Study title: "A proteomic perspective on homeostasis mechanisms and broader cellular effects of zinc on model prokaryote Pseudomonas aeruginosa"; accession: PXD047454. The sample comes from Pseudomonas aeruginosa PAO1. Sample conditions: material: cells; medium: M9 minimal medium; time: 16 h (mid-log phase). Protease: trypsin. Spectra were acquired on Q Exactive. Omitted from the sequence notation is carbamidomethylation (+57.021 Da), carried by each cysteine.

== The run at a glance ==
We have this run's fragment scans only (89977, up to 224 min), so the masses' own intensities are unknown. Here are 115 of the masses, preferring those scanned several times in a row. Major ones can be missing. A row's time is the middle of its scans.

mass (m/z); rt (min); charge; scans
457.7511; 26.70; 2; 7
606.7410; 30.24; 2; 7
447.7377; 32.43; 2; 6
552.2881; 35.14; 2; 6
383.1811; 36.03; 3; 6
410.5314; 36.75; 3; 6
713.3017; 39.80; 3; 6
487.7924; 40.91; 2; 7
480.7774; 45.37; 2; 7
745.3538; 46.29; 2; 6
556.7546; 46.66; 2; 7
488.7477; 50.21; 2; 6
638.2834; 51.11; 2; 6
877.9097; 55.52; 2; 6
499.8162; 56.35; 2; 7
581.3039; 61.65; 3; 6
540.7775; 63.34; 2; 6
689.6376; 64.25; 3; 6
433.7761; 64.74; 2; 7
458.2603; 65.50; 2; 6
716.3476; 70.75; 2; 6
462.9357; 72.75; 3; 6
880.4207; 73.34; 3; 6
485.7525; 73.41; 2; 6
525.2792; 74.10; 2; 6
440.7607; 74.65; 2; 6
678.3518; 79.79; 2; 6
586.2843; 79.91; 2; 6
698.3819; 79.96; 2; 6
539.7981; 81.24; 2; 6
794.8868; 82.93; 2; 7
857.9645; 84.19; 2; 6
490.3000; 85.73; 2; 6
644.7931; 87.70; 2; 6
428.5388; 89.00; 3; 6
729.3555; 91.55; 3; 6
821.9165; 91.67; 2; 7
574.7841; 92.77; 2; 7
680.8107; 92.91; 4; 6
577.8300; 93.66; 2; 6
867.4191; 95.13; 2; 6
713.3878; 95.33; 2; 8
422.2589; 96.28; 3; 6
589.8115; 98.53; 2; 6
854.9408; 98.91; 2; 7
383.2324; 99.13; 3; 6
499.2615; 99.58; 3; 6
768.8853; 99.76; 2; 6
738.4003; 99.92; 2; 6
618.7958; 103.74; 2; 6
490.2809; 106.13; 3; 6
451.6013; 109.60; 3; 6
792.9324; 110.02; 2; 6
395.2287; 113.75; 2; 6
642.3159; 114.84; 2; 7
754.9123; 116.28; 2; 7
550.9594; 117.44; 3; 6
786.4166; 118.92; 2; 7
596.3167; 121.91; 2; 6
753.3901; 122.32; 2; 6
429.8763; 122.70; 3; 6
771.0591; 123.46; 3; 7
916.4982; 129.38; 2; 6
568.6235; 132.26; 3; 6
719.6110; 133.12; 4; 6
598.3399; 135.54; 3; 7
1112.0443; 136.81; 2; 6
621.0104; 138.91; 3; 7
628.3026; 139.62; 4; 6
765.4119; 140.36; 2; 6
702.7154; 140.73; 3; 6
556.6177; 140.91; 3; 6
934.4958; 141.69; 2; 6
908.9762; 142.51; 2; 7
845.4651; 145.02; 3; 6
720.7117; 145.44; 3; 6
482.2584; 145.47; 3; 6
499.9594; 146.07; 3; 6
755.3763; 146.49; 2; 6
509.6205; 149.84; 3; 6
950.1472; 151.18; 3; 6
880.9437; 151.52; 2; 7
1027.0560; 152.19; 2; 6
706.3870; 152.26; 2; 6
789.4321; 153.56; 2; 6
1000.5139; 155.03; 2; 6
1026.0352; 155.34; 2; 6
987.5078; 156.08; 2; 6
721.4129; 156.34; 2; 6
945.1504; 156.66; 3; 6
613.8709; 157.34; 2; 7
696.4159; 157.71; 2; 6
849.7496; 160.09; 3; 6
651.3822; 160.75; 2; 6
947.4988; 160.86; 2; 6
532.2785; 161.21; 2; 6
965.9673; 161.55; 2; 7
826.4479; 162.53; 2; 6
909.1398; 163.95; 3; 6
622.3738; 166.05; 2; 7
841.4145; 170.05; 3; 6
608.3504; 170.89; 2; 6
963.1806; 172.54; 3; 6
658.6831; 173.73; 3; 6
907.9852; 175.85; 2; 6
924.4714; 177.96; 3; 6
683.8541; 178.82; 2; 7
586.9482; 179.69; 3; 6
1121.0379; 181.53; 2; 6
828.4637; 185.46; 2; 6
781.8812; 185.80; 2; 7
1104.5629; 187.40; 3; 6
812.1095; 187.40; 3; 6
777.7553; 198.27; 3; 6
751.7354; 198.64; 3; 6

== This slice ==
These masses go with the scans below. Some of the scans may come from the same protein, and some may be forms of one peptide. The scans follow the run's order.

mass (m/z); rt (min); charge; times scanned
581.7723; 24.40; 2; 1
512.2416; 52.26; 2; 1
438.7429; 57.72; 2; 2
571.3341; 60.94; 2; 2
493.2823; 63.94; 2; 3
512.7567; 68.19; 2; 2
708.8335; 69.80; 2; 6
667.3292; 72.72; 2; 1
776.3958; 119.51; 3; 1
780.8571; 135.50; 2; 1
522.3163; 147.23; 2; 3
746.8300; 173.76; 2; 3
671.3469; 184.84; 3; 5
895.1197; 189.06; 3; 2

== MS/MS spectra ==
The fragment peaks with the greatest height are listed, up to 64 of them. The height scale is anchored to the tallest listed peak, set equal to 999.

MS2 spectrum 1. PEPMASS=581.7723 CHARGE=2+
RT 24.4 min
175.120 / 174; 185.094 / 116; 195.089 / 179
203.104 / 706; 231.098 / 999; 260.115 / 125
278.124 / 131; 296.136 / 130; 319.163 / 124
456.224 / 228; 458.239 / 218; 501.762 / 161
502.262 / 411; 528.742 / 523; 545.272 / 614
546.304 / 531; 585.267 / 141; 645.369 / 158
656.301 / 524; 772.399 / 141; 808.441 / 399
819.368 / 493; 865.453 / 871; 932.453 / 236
Peak assignments: 195.089 = internal HG, 203.104 = a2, 231.098 = b2, 319.163 = y3, 456.224 = y4, 585.267 = y5, 656.301 = y6, 819.368 = y7, 932.453 = y8
Best match: TEIYAEHGDK
How sure: 99%
Not ruled out: n/a
Probable second peptide in the scan: ASHGYVGTVNR, charge 2, m/z 580.79; its peaks: 175.120 = y1, 296.136 = b3, 546.304 = y5, 645.369 = y6, 808.441 = y7, 865.453 = y8

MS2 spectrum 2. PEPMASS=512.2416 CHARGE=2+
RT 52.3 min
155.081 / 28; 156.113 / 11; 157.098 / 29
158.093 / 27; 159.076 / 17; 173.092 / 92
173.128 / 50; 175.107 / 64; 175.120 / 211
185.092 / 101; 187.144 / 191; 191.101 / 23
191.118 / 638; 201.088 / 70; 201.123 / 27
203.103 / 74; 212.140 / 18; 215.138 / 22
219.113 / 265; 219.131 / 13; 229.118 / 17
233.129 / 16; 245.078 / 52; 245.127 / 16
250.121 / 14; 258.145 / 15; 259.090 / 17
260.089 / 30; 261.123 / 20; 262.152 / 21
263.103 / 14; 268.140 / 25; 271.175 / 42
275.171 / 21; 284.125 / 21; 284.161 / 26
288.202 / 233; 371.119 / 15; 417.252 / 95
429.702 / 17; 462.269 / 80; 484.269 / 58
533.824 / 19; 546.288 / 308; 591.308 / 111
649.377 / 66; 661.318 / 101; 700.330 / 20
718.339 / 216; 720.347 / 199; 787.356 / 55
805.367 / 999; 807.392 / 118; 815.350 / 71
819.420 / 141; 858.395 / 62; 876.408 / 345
Peak assignments: 158.093 = y1-NH3, 159.076 = internal AS, 175.120 = y1, 191.118 = a2, 219.113 = b2, 245.078 = internal DE, 260.089 = internal SGD, 271.175 = y2-NH3, 288.202 = y2, 417.252 = y3, 429.702 = y8-H2O++, 546.288 = y4, 661.318 = y5, 700.330 = y6-H2O, 718.339 = y6, 787.356 = y7-H2O, 805.367 = y7, 858.395 = y8-H2O, 876.408 = y8
Best match: FASGDEELR
How sure: 99%
Not ruled out: n/a

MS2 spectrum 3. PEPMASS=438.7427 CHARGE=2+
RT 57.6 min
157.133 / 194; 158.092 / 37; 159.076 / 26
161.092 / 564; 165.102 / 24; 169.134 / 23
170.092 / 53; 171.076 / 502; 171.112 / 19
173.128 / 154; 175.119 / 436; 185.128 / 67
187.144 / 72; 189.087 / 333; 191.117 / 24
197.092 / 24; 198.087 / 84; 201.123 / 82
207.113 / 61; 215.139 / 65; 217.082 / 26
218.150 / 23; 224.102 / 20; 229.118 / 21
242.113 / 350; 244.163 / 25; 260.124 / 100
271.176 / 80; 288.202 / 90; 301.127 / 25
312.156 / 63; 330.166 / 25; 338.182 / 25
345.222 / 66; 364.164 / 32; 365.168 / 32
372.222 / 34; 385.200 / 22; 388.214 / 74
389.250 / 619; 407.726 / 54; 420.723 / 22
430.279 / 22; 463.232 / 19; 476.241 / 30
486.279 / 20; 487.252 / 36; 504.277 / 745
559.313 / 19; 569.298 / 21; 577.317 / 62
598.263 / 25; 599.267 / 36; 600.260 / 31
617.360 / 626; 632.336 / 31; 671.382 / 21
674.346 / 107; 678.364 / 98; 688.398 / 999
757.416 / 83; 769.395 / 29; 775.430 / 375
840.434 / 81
Peak assignments: 157.133 = internal AI-CO, 158.092 = y1-NH3, 159.076 = internal SA, 161.092 = a2, 171.076 = b2-H2O, 175.119 = y1, 185.128 = internal AI, 187.144 = internal TL-CO, 189.087 = b2, 201.123 = internal ID-CO, 215.139 = internal TL, 217.082 = internal DT, 229.118 = internal ID, 242.113 = b3-H2O, 260.124 = b3, 271.176 = y2-NH3, 288.202 = y2, 312.156 = internal IDT-H2O, 330.166 = internal IDT, 372.222 = y3-NH3, 388.214 = y7++, 389.250 = y3, 487.252 = y4-NH3, 504.277 = y4, 617.360 = y5, 688.398 = y6, 757.416 = y7-H2O, 775.430 = y7
Best match: TSAIDTLR
How sure: 99%
Not ruled out: n/a

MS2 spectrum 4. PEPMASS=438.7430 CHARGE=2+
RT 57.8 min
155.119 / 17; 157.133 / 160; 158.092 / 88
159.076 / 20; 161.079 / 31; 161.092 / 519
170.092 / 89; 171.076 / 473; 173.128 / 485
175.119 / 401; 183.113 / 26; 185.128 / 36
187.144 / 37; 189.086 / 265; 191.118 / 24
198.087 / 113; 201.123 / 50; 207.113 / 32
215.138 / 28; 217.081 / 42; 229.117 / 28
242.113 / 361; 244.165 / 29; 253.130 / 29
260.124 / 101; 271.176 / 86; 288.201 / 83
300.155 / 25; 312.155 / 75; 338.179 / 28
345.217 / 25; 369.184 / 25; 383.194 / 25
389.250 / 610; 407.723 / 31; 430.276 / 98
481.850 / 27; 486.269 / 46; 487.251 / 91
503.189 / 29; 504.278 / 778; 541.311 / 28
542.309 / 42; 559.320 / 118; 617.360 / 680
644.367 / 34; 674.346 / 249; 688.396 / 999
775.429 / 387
The same precursor as scan 3 and at about the same time. The peaks in common include that scan's b3, y1, y2, y3, y4, y5, y6 and y7.
Peak assignments: 157.133 = internal AI-CO, 158.092 = y1-NH3, 159.076 = internal SA, 161.092 = a2, 171.076 = b2-H2O, 175.119 = y1, 185.128 = internal AI, 187.144 = internal TL-CO, 189.086 = b2, 201.123 = internal ID-CO, 215.138 = internal TL, 217.081 = internal DT, 229.117 = internal ID, 242.113 = b3-H2O, 260.124 = b3, 271.176 = y2-NH3, 288.201 = y2, 300.155 = internal AID, 389.250 = y3, 486.269 = y4-H2O, 487.251 = y4-NH3, 504.278 = y4, 617.360 = y5, 688.396 = y6, 775.429 = y7
Best match: TSAIDTLR
How sure: 99%
Not ruled out: n/a

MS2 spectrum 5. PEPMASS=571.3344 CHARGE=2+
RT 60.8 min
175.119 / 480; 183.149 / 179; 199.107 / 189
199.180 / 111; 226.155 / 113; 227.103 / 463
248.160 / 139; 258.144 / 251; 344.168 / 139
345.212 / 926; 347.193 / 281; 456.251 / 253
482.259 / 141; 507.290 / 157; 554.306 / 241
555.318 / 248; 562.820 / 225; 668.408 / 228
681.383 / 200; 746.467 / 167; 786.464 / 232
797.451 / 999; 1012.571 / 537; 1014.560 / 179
Peak assignments: 199.107 = internal PT, 227.103 = internal EP, 248.160 = y2, 345.212 = y3, 456.251 = b4, 555.318 = b5, 562.820 = precursor-NH3++, 668.408 = b6, 797.451 = b7
Best match: RIDAVLEPTK
How sure: 98%
Not ruled out: n/a

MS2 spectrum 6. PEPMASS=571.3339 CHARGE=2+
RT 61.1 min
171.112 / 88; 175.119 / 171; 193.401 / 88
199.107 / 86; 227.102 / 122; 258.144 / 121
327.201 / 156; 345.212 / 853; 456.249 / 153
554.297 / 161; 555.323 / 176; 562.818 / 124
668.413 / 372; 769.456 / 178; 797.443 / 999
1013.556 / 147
The same precursor as scan 5 and at about the same time. The peaks in common include that scan's b4, b5, b6, b7 and y3.
Peak assignments: 171.112 = internal AV, 199.107 = internal PT, 227.102 = internal EP, 327.201 = y3-H2O, 345.212 = y3, 456.249 = b4, 555.323 = b5, 562.818 = precursor-NH3++, 668.413 = b6, 769.456 = a7, 797.443 = b7
Best match: RIDAVLEPTK
How sure: 90%
Not ruled out: n/a

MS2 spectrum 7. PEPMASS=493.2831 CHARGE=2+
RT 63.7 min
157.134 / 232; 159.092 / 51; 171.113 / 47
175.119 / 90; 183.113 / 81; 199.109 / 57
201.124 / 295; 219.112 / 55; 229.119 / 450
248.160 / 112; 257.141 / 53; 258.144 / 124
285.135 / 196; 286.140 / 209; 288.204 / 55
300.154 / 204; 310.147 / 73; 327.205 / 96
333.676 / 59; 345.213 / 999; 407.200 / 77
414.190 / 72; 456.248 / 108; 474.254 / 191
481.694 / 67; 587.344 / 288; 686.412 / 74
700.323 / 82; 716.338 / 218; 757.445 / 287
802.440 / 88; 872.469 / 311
Against scan 5, the neutral mass is about 156.10 Da lighter. Recurring here: scan 5's y2 and y3. Shifted by that mass: scan 5's b4 to 300.154 (b3 here).
Peak assignments: 171.113 = internal AV, 199.109 = internal PT, 201.124 = a2, 229.119 = b2, 248.160 = y2, 286.140 = internal DAV, 300.154 = b3, 327.205 = y3-H2O, 345.213 = y3, 456.248 = y4-H2O, 474.254 = y4, 587.344 = y5, 686.412 = y6, 757.445 = y7, 872.469 = y8
Best match: IDAVLEPTK
How sure: 99%
Not ruled out: n/a

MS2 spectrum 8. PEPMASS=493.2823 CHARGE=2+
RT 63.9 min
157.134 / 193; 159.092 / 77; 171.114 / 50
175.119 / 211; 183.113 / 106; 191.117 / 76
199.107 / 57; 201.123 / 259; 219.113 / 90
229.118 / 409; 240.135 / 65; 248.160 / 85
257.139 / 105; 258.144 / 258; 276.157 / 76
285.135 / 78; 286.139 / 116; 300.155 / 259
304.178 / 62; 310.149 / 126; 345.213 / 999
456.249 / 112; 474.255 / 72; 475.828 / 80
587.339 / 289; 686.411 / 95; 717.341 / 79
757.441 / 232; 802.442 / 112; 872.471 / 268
The same precursor as scan 7 and at about the same time. Recurring here: that scan's b3, y2, y3, y4, y5, y6, y7 and y8.
Peak assignments: 171.114 = internal AV, 199.107 = internal PT, 201.123 = a2, 229.118 = b2, 248.160 = y2, 286.139 = internal DAV, 300.155 = b3, 345.213 = y3, 456.249 = y4-H2O, 474.255 = y4, 587.339 = y5, 686.411 = y6, 757.441 = y7, 872.471 = y8
Best match: IDAVLEPTK
How sure: 99%
Not ruled out: n/a

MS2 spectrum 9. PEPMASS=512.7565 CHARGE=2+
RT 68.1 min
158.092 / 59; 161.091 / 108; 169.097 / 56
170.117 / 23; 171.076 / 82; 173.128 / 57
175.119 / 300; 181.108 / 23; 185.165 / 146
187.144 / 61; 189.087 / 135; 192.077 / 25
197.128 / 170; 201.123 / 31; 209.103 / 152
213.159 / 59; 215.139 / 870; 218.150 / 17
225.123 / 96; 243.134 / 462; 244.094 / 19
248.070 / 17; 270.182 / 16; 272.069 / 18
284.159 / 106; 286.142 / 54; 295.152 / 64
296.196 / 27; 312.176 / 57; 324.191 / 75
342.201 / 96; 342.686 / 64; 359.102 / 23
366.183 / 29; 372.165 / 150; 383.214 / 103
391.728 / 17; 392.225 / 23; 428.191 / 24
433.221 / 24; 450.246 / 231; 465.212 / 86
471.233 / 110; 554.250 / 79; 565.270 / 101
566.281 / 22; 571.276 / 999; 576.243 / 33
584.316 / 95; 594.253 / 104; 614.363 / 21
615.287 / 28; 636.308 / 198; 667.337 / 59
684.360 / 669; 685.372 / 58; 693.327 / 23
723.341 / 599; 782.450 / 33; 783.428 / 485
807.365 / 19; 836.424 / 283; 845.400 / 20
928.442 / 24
Peak assignments: 158.092 = y1-NH3, 161.091 = a2, 171.076 = b2-H2O, 175.119 = y1, 189.087 = b2, 284.159 = b3-H2O, 433.221 = y3-NH3, 450.246 = y3, 565.270 = y4, 636.308 = y5, 723.341 = y6, 836.424 = y7
Best match: STLSADQFR
How sure: 99%
Not ruled out: n/a
Probable second peptide in the scan: AHYVLM(+15.99)NVECSAK, charge 3, m/z 513.24; its peaks: 209.103 = b2, 218.150 = y2, 372.165 = b3, 465.212 = y4, 471.233 = b4, 584.316 = b5, 594.253 = y5, 693.327 = y6, 807.365 = y7, 845.400 = b7

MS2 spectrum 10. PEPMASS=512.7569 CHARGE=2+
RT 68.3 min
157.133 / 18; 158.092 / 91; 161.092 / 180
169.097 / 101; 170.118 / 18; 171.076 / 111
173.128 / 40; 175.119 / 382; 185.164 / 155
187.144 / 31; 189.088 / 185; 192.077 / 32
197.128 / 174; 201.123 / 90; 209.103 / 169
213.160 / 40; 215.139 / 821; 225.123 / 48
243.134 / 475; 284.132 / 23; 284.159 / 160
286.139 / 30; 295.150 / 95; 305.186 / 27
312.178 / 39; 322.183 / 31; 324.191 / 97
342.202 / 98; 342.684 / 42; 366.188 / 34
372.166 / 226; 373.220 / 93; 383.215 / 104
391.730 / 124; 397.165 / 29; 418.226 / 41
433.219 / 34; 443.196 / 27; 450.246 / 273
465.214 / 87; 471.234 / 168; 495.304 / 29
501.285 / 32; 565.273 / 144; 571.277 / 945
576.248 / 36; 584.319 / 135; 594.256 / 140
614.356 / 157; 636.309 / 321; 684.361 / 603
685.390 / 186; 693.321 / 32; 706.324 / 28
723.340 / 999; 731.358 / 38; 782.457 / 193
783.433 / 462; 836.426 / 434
The same precursor as scan 9 and at about the same time. Shared peaks include scan 9's b2, y1, y3, y4, y5, y6 and y7.
Peak assignments: 158.092 = y1-NH3, 161.092 = a2, 171.076 = b2-H2O, 175.119 = y1, 189.088 = b2, 284.159 = b3-H2O, 433.219 = y3-NH3, 450.246 = y3, 565.273 = y4, 636.309 = y5, 723.340 = y6, 836.426 = y7
Best match: STLSADQFR
How sure: 99%
Not ruled out: n/a
Probable second peptide in the scan: EIVIGMAHR, charge 2, m/z 513.28; its peaks: 243.134 = b2, 312.178 = y2, 342.202 = b3, 383.215 = y3, 571.277 = y5, 684.361 = y6, 783.433 = y7

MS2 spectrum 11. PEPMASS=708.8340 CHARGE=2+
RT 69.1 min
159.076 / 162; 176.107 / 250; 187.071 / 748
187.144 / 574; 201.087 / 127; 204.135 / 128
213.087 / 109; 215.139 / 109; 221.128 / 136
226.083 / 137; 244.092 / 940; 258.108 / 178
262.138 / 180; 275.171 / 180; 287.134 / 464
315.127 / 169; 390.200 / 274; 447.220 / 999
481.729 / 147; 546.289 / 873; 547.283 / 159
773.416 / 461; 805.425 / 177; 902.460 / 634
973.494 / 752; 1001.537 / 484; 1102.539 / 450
Peak assignments: 159.076 = a2, 187.071 = b2, 201.087 = internal AE, 226.083 = b3-H2O, 244.092 = b3, 258.108 = internal EGA, 262.138 = y2, 287.134 = a4, 315.127 = b4, 390.200 = y4, 447.220 = y5, 546.289 = y6, 773.416 = y8, 902.460 = y9, 973.494 = y10, 1102.539 = y11
Best match: GEGAEAENIVGGADK
How sure: 99%
Not ruled out: n/a

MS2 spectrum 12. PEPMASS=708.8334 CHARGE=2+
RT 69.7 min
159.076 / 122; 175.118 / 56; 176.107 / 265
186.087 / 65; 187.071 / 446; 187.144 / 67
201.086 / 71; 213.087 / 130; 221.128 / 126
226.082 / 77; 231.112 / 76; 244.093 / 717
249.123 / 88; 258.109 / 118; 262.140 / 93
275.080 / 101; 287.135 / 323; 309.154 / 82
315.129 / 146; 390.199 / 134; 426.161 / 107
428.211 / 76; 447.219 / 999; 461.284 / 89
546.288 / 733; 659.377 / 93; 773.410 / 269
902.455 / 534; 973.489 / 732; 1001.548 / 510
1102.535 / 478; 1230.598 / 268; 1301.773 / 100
The same precursor as scan 11. The peaks in common include scan 11's y2, y4, y5, y6, y8, y9, y10 and y11.
Peak assignments: 159.076 = a2, 186.087 = internal GGA, 187.071 = b2, 201.086 = internal AE, 226.082 = b3-H2O, 244.093 = b3, 258.109 = internal EGA, 262.140 = y2, 287.135 = a4, 315.129 = b4, 390.199 = y4, 426.161 = b5-H2O, 428.211 = internal AENI, 447.219 = y5, 546.288 = y6, 659.377 = y7, 773.410 = y8, 902.455 = y9, 973.489 = y10, 1102.535 = y11, 1230.598 = y13
Best match: GEGAEAENIVGGADK
How sure: 99%
Not ruled out: n/a

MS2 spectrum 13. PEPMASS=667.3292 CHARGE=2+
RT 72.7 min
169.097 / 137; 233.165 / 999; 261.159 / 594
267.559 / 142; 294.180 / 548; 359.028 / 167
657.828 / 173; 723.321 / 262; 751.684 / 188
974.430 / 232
Peak assignments: 233.165 = a2, 261.159 = b2, 294.180 = y2, 723.321 = y7, 974.430 = y9
Best match: FIVNHGGDAEFK
How sure: 90%
Not ruled out: n/a

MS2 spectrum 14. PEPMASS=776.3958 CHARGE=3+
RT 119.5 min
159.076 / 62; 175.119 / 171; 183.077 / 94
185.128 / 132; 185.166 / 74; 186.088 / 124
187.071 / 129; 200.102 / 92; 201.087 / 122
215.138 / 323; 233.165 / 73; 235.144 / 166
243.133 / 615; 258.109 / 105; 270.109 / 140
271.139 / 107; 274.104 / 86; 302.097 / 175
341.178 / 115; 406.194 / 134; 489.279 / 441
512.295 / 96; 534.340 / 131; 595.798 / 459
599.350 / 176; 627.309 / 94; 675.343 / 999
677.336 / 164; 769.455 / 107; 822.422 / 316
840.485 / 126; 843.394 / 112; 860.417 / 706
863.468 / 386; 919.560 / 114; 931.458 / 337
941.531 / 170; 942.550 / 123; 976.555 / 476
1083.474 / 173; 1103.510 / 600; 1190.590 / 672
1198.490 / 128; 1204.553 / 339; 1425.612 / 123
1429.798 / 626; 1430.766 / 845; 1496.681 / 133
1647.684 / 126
Peak assignments: 175.119 = y1, 185.128 = b2, 274.104 = internal TGD, 489.279 = y4, 534.340 = b5, 675.343 = y6, 843.394 = y8-NH3, 860.417 = y8, 863.468 = b9, 931.458 = y9, 976.555 = b10, 1103.510 = y11, 1204.553 = y12
Best match: IALVHNGSALFTGDAGQGESNIR
How sure: 99%
Not ruled out: n/a

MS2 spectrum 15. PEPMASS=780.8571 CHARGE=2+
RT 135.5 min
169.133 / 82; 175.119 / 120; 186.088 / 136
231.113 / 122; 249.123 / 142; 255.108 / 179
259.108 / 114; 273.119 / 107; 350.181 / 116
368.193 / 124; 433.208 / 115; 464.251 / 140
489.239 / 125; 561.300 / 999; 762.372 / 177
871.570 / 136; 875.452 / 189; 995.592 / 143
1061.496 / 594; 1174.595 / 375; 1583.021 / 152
Peak assignments: 249.123 = a2, 259.108 = b2-H2O, 464.251 = y4, 561.300 = y5, 762.372 = y7, 875.452 = y8
Best match: EFDFM(+15.99)ISNPPYGK
How sure: 90%
Not ruled out: n/a

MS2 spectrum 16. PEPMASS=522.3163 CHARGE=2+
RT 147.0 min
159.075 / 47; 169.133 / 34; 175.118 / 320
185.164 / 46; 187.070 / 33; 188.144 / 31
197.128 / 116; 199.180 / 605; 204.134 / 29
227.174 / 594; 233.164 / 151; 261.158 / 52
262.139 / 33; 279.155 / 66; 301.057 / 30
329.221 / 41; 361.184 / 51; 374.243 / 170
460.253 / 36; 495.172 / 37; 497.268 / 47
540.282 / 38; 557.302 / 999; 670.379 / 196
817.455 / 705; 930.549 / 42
Peak assignments: 159.075 = internal AD-CO, 169.133 = internal PV-CO, 175.118 = y1, 187.070 = internal AD, 197.128 = internal PV, 199.180 = a2, 227.174 = b2, 233.164 = internal LF-CO, 261.158 = internal LF, 279.155 = y5++, 361.184 = y3, 374.243 = b3, 460.253 = y4, 540.282 = y5-NH3, 557.302 = y5, 670.379 = y6, 817.455 = y7, 930.549 = y8
Best match: LLFLPVADR
How sure: 99%
Not ruled out: n/a

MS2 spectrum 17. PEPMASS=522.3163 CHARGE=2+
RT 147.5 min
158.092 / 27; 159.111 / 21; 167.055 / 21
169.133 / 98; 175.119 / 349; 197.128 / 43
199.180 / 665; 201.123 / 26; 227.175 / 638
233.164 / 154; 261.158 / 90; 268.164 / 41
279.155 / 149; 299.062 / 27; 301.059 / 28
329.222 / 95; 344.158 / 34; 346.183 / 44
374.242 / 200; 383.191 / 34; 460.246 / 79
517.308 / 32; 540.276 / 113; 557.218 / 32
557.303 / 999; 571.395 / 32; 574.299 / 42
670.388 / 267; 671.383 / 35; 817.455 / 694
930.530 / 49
Same precursor as scan 16. Recurring here: scan 16's b3, y1, y4, y5, y5++, y6, y7 and y8.
Peak assignments: 158.092 = y1-NH3, 169.133 = internal PV-CO, 175.119 = y1, 197.128 = internal PV, 199.180 = a2, 227.175 = b2, 233.164 = internal LF-CO, 261.158 = internal LF, 268.164 = internal PVA, 279.155 = y5++, 344.158 = y3-NH3, 374.242 = b3, 383.191 = internal PVAD, 460.246 = y4, 540.276 = y5-NH3, 557.303 = y5, 670.388 = y6, 817.455 = y7, 930.530 = y8
Best match: LLFLPVADR
How sure: 99%
Not ruled out: n/a

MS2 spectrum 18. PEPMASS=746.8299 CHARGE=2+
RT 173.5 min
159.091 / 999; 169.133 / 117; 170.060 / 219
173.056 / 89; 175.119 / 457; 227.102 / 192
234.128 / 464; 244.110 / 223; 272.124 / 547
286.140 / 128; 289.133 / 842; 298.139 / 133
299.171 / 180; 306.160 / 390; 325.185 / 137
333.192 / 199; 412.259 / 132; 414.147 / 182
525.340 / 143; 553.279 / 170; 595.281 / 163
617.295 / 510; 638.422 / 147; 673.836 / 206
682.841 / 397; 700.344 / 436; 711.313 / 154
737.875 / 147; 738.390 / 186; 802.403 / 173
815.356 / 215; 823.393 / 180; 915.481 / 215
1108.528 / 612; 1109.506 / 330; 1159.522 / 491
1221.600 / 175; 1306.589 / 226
Peak assignments: 159.091 = imm. W, 306.160 = a2, 333.192 = y2, 553.279 = y4, 700.344 = y5, 815.356 = y6, 1159.522 = y9, 1306.589 = y10
Best match: WFDTQDFGYWK
How sure: 99%
Not ruled out: n/a

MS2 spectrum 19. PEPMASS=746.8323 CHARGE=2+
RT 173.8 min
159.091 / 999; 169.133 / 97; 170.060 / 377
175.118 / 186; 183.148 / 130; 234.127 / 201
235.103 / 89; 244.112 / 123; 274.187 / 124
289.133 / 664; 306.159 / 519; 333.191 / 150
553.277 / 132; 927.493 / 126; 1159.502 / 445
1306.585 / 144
The same precursor as scan 18 and at about the same time. Shared peaks include scan 18's y2, y4, y9 and y10.
Peak assignments: 159.091 = imm. W, 306.159 = a2, 333.191 = y2, 553.277 = y4, 1159.502 = y9, 1306.585 = y10
Best match: WFDTQDFGYWK
How sure: 90%
Not ruled out: n/a

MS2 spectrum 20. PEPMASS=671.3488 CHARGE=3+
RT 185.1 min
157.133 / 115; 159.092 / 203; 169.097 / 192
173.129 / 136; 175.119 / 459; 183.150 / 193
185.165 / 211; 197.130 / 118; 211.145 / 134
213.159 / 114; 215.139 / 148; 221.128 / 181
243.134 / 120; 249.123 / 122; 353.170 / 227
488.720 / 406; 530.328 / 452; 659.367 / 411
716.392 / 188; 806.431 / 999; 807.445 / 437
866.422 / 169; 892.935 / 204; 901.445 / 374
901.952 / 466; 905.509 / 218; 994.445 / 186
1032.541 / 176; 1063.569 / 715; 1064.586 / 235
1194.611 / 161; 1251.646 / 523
Peak assignments: 169.097 = internal PA, 175.119 = y1, 183.150 = a2, 211.145 = b2, 215.139 = internal EL-CO, 243.134 = internal EL, 530.328 = y4, 659.367 = y5, 806.431 = y6, 892.935 = y16-NH3++, 901.445 = y16++, 901.952 = y16++ isotope, 905.509 = y7, 1063.569 = y9, 1194.611 = y10, 1251.646 = y11
Best match: LPALDNHGMGTVFEELIR
How sure: 99%
Not ruled out: n/a

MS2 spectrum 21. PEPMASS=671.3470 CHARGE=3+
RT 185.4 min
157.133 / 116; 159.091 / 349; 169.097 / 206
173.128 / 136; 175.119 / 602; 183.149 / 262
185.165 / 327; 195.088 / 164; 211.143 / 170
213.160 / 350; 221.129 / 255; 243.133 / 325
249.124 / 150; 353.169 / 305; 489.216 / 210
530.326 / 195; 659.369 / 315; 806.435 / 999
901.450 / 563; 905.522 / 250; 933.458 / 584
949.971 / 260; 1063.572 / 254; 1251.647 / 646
Same precursor as scan 20 and at about the same time. Shared peaks include that scan's b2, y1, y4, y5, y6, y9, y11 and y16++.
Peak assignments: 169.097 = internal PA, 175.119 = y1, 183.149 = a2, 195.088 = internal HG, 211.143 = b2, 243.133 = internal EL, 530.326 = y4, 659.369 = y5, 806.435 = y6, 901.450 = y16++, 949.971 = y17++, 1063.572 = y9, 1251.647 = y11
Best match: LPALDNHGMGTVFEELIR
How sure: 99%
Not ruled out: n/a

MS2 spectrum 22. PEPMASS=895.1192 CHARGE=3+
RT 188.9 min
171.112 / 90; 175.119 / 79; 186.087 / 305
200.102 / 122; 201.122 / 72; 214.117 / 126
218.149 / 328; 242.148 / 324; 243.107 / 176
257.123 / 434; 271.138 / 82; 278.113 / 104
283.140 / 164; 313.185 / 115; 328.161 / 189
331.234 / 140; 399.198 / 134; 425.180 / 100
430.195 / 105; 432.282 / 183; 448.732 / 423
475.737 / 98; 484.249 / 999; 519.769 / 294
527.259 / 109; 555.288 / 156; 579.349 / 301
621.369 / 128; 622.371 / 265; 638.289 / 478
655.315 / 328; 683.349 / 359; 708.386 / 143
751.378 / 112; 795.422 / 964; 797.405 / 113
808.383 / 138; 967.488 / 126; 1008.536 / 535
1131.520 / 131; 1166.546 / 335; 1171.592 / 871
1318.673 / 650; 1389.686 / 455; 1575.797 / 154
Peak assignments: 171.112 = b2, 186.087 = internal AN, 200.102 = internal QA, 201.122 = y2-NH3, 214.117 = internal NV, 218.149 = y2, 242.148 = internal LQ, 243.107 = internal NQ, 257.123 = internal AGQ, 271.138 = internal QAA, 278.113 = internal YN, 313.185 = internal ALQ, 328.161 = internal AAGQ, 331.234 = y3, 425.180 = internal FYN, 430.195 = internal NVSE, 432.282 = y4, 527.259 = b5, 579.349 = y5, 638.289 = b7-NH3, 655.315 = b7, 708.386 = y6, 751.378 = b8-NH3, 795.422 = y7, 967.488 = b10, 1008.536 = y9, 1171.592 = y10, 1318.673 = y11, 1389.686 = y12
Best match: VANQNGALQAAAGQAFYNVSEFTLAK
How sure: 99%
Not ruled out: n/a

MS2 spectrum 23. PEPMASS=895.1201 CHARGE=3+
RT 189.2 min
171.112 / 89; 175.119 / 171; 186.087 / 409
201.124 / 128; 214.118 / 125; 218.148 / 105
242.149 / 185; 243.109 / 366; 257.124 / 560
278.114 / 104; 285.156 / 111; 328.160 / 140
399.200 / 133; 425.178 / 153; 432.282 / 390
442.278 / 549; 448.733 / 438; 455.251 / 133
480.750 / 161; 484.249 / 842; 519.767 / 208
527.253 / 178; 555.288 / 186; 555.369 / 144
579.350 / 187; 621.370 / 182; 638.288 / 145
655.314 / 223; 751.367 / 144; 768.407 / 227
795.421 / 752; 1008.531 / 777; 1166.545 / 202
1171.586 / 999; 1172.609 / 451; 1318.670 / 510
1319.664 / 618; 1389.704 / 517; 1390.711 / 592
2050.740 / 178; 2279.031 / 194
Same precursor as scan 22 and at about the same time. Recurring here: that scan's y2, y4, y5, y7, y9, y10, y11 and y12.
Peak assignments: 171.112 = b2, 186.087 = internal AN, 201.124 = y2-NH3, 214.118 = internal NV, 218.148 = y2, 242.149 = internal LQ, 243.109 = internal NQ, 257.124 = internal AGQ, 278.114 = internal YN, 285.156 = b3, 328.160 = internal AAGQ, 425.178 = internal FYN, 432.282 = y4, 527.253 = b5, 579.350 = y5, 638.288 = b7-NH3, 655.314 = b7, 751.367 = b8-NH3, 768.407 = b8, 795.421 = y7, 1008.531 = y9, 1171.586 = y10, 1318.670 = y11, 1319.664 = y11 isotope, 1389.704 = y12, 1390.711 = y12 isotope
Best match: VANQNGALQAAAGQAFYNVSEFTLAK
How sure: 99%
Not ruled out: n/a

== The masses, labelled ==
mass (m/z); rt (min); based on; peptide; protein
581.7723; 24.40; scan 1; TEIYAEHGDK; site-specific DNA-methyltransferase (adenine-specific) (Q9I0A7)
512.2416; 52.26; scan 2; FASGDEELR; site-specific DNA-methyltransferase (adenine-specific) (Q9I0A7)
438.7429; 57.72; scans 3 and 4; TSAIDTLR; site-specific DNA-methyltransferase (adenine-specific) (Q9I0A7)
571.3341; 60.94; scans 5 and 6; RIDAVLEPTK; site-specific DNA-methyltransferase (adenine-specific) (Q9I0A7)
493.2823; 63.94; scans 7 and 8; IDAVLEPTK; site-specific DNA-methyltransferase (adenine-specific) (Q9I0A7)
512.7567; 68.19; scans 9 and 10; STLSADQFR; site-specific DNA-methyltransferase (adenine-specific) (Q9I0A7)
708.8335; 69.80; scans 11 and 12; GEGAEAENIVGGADK; site-specific DNA-methyltransferase (adenine-specific) (Q9I0A7)
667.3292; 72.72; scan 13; FIVNHGGDAEFK; site-specific DNA-methyltransferase (adenine-specific) (Q9I0A7)
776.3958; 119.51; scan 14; IALVHNGSALFTGDAGQGESNIR; site-specific DNA-methyltransferase (adenine-specific) (Q9I0A7)
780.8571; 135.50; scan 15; EFDFM(+15.99)ISNPPYGK; site-specific DNA-methyltransferase (adenine-specific) (Q9I0A7)
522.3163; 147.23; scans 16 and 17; LLFLPVADR; site-specific DNA-methyltransferase (adenine-specific) (Q9I0A7)
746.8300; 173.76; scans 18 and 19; WFDTQDFGYWK; site-specific DNA-methyltransferase (adenine-specific) (Q9I0A7)
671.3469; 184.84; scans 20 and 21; LPALDNHGMGTVFEELIR; site-specific DNA-methyltransferase (adenine-specific) (Q9I0A7)
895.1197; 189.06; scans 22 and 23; VANQNGALQAAAGQAFYNVSEFTLAK; site-specific DNA-methyltransferase (adenine-specific) (Q9I0A7)

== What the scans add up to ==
- Scans 1, 2, 3, 4, 5, 6, 7, 8, 9, 10, 11, 12, 13, 14, 15, 16, 17, 18, 19, 20, 21, 22 and 23: 14 peptides of site-specific DNA-methyltransferase (adenine-specific) (PA2735, Q9I0A7). These scans cover residues 47-56, 71-96, 171-188, 214-222, 284-307, 310-322, 342-353, 383-405, 500-510 and 525-551 of its 792 residues.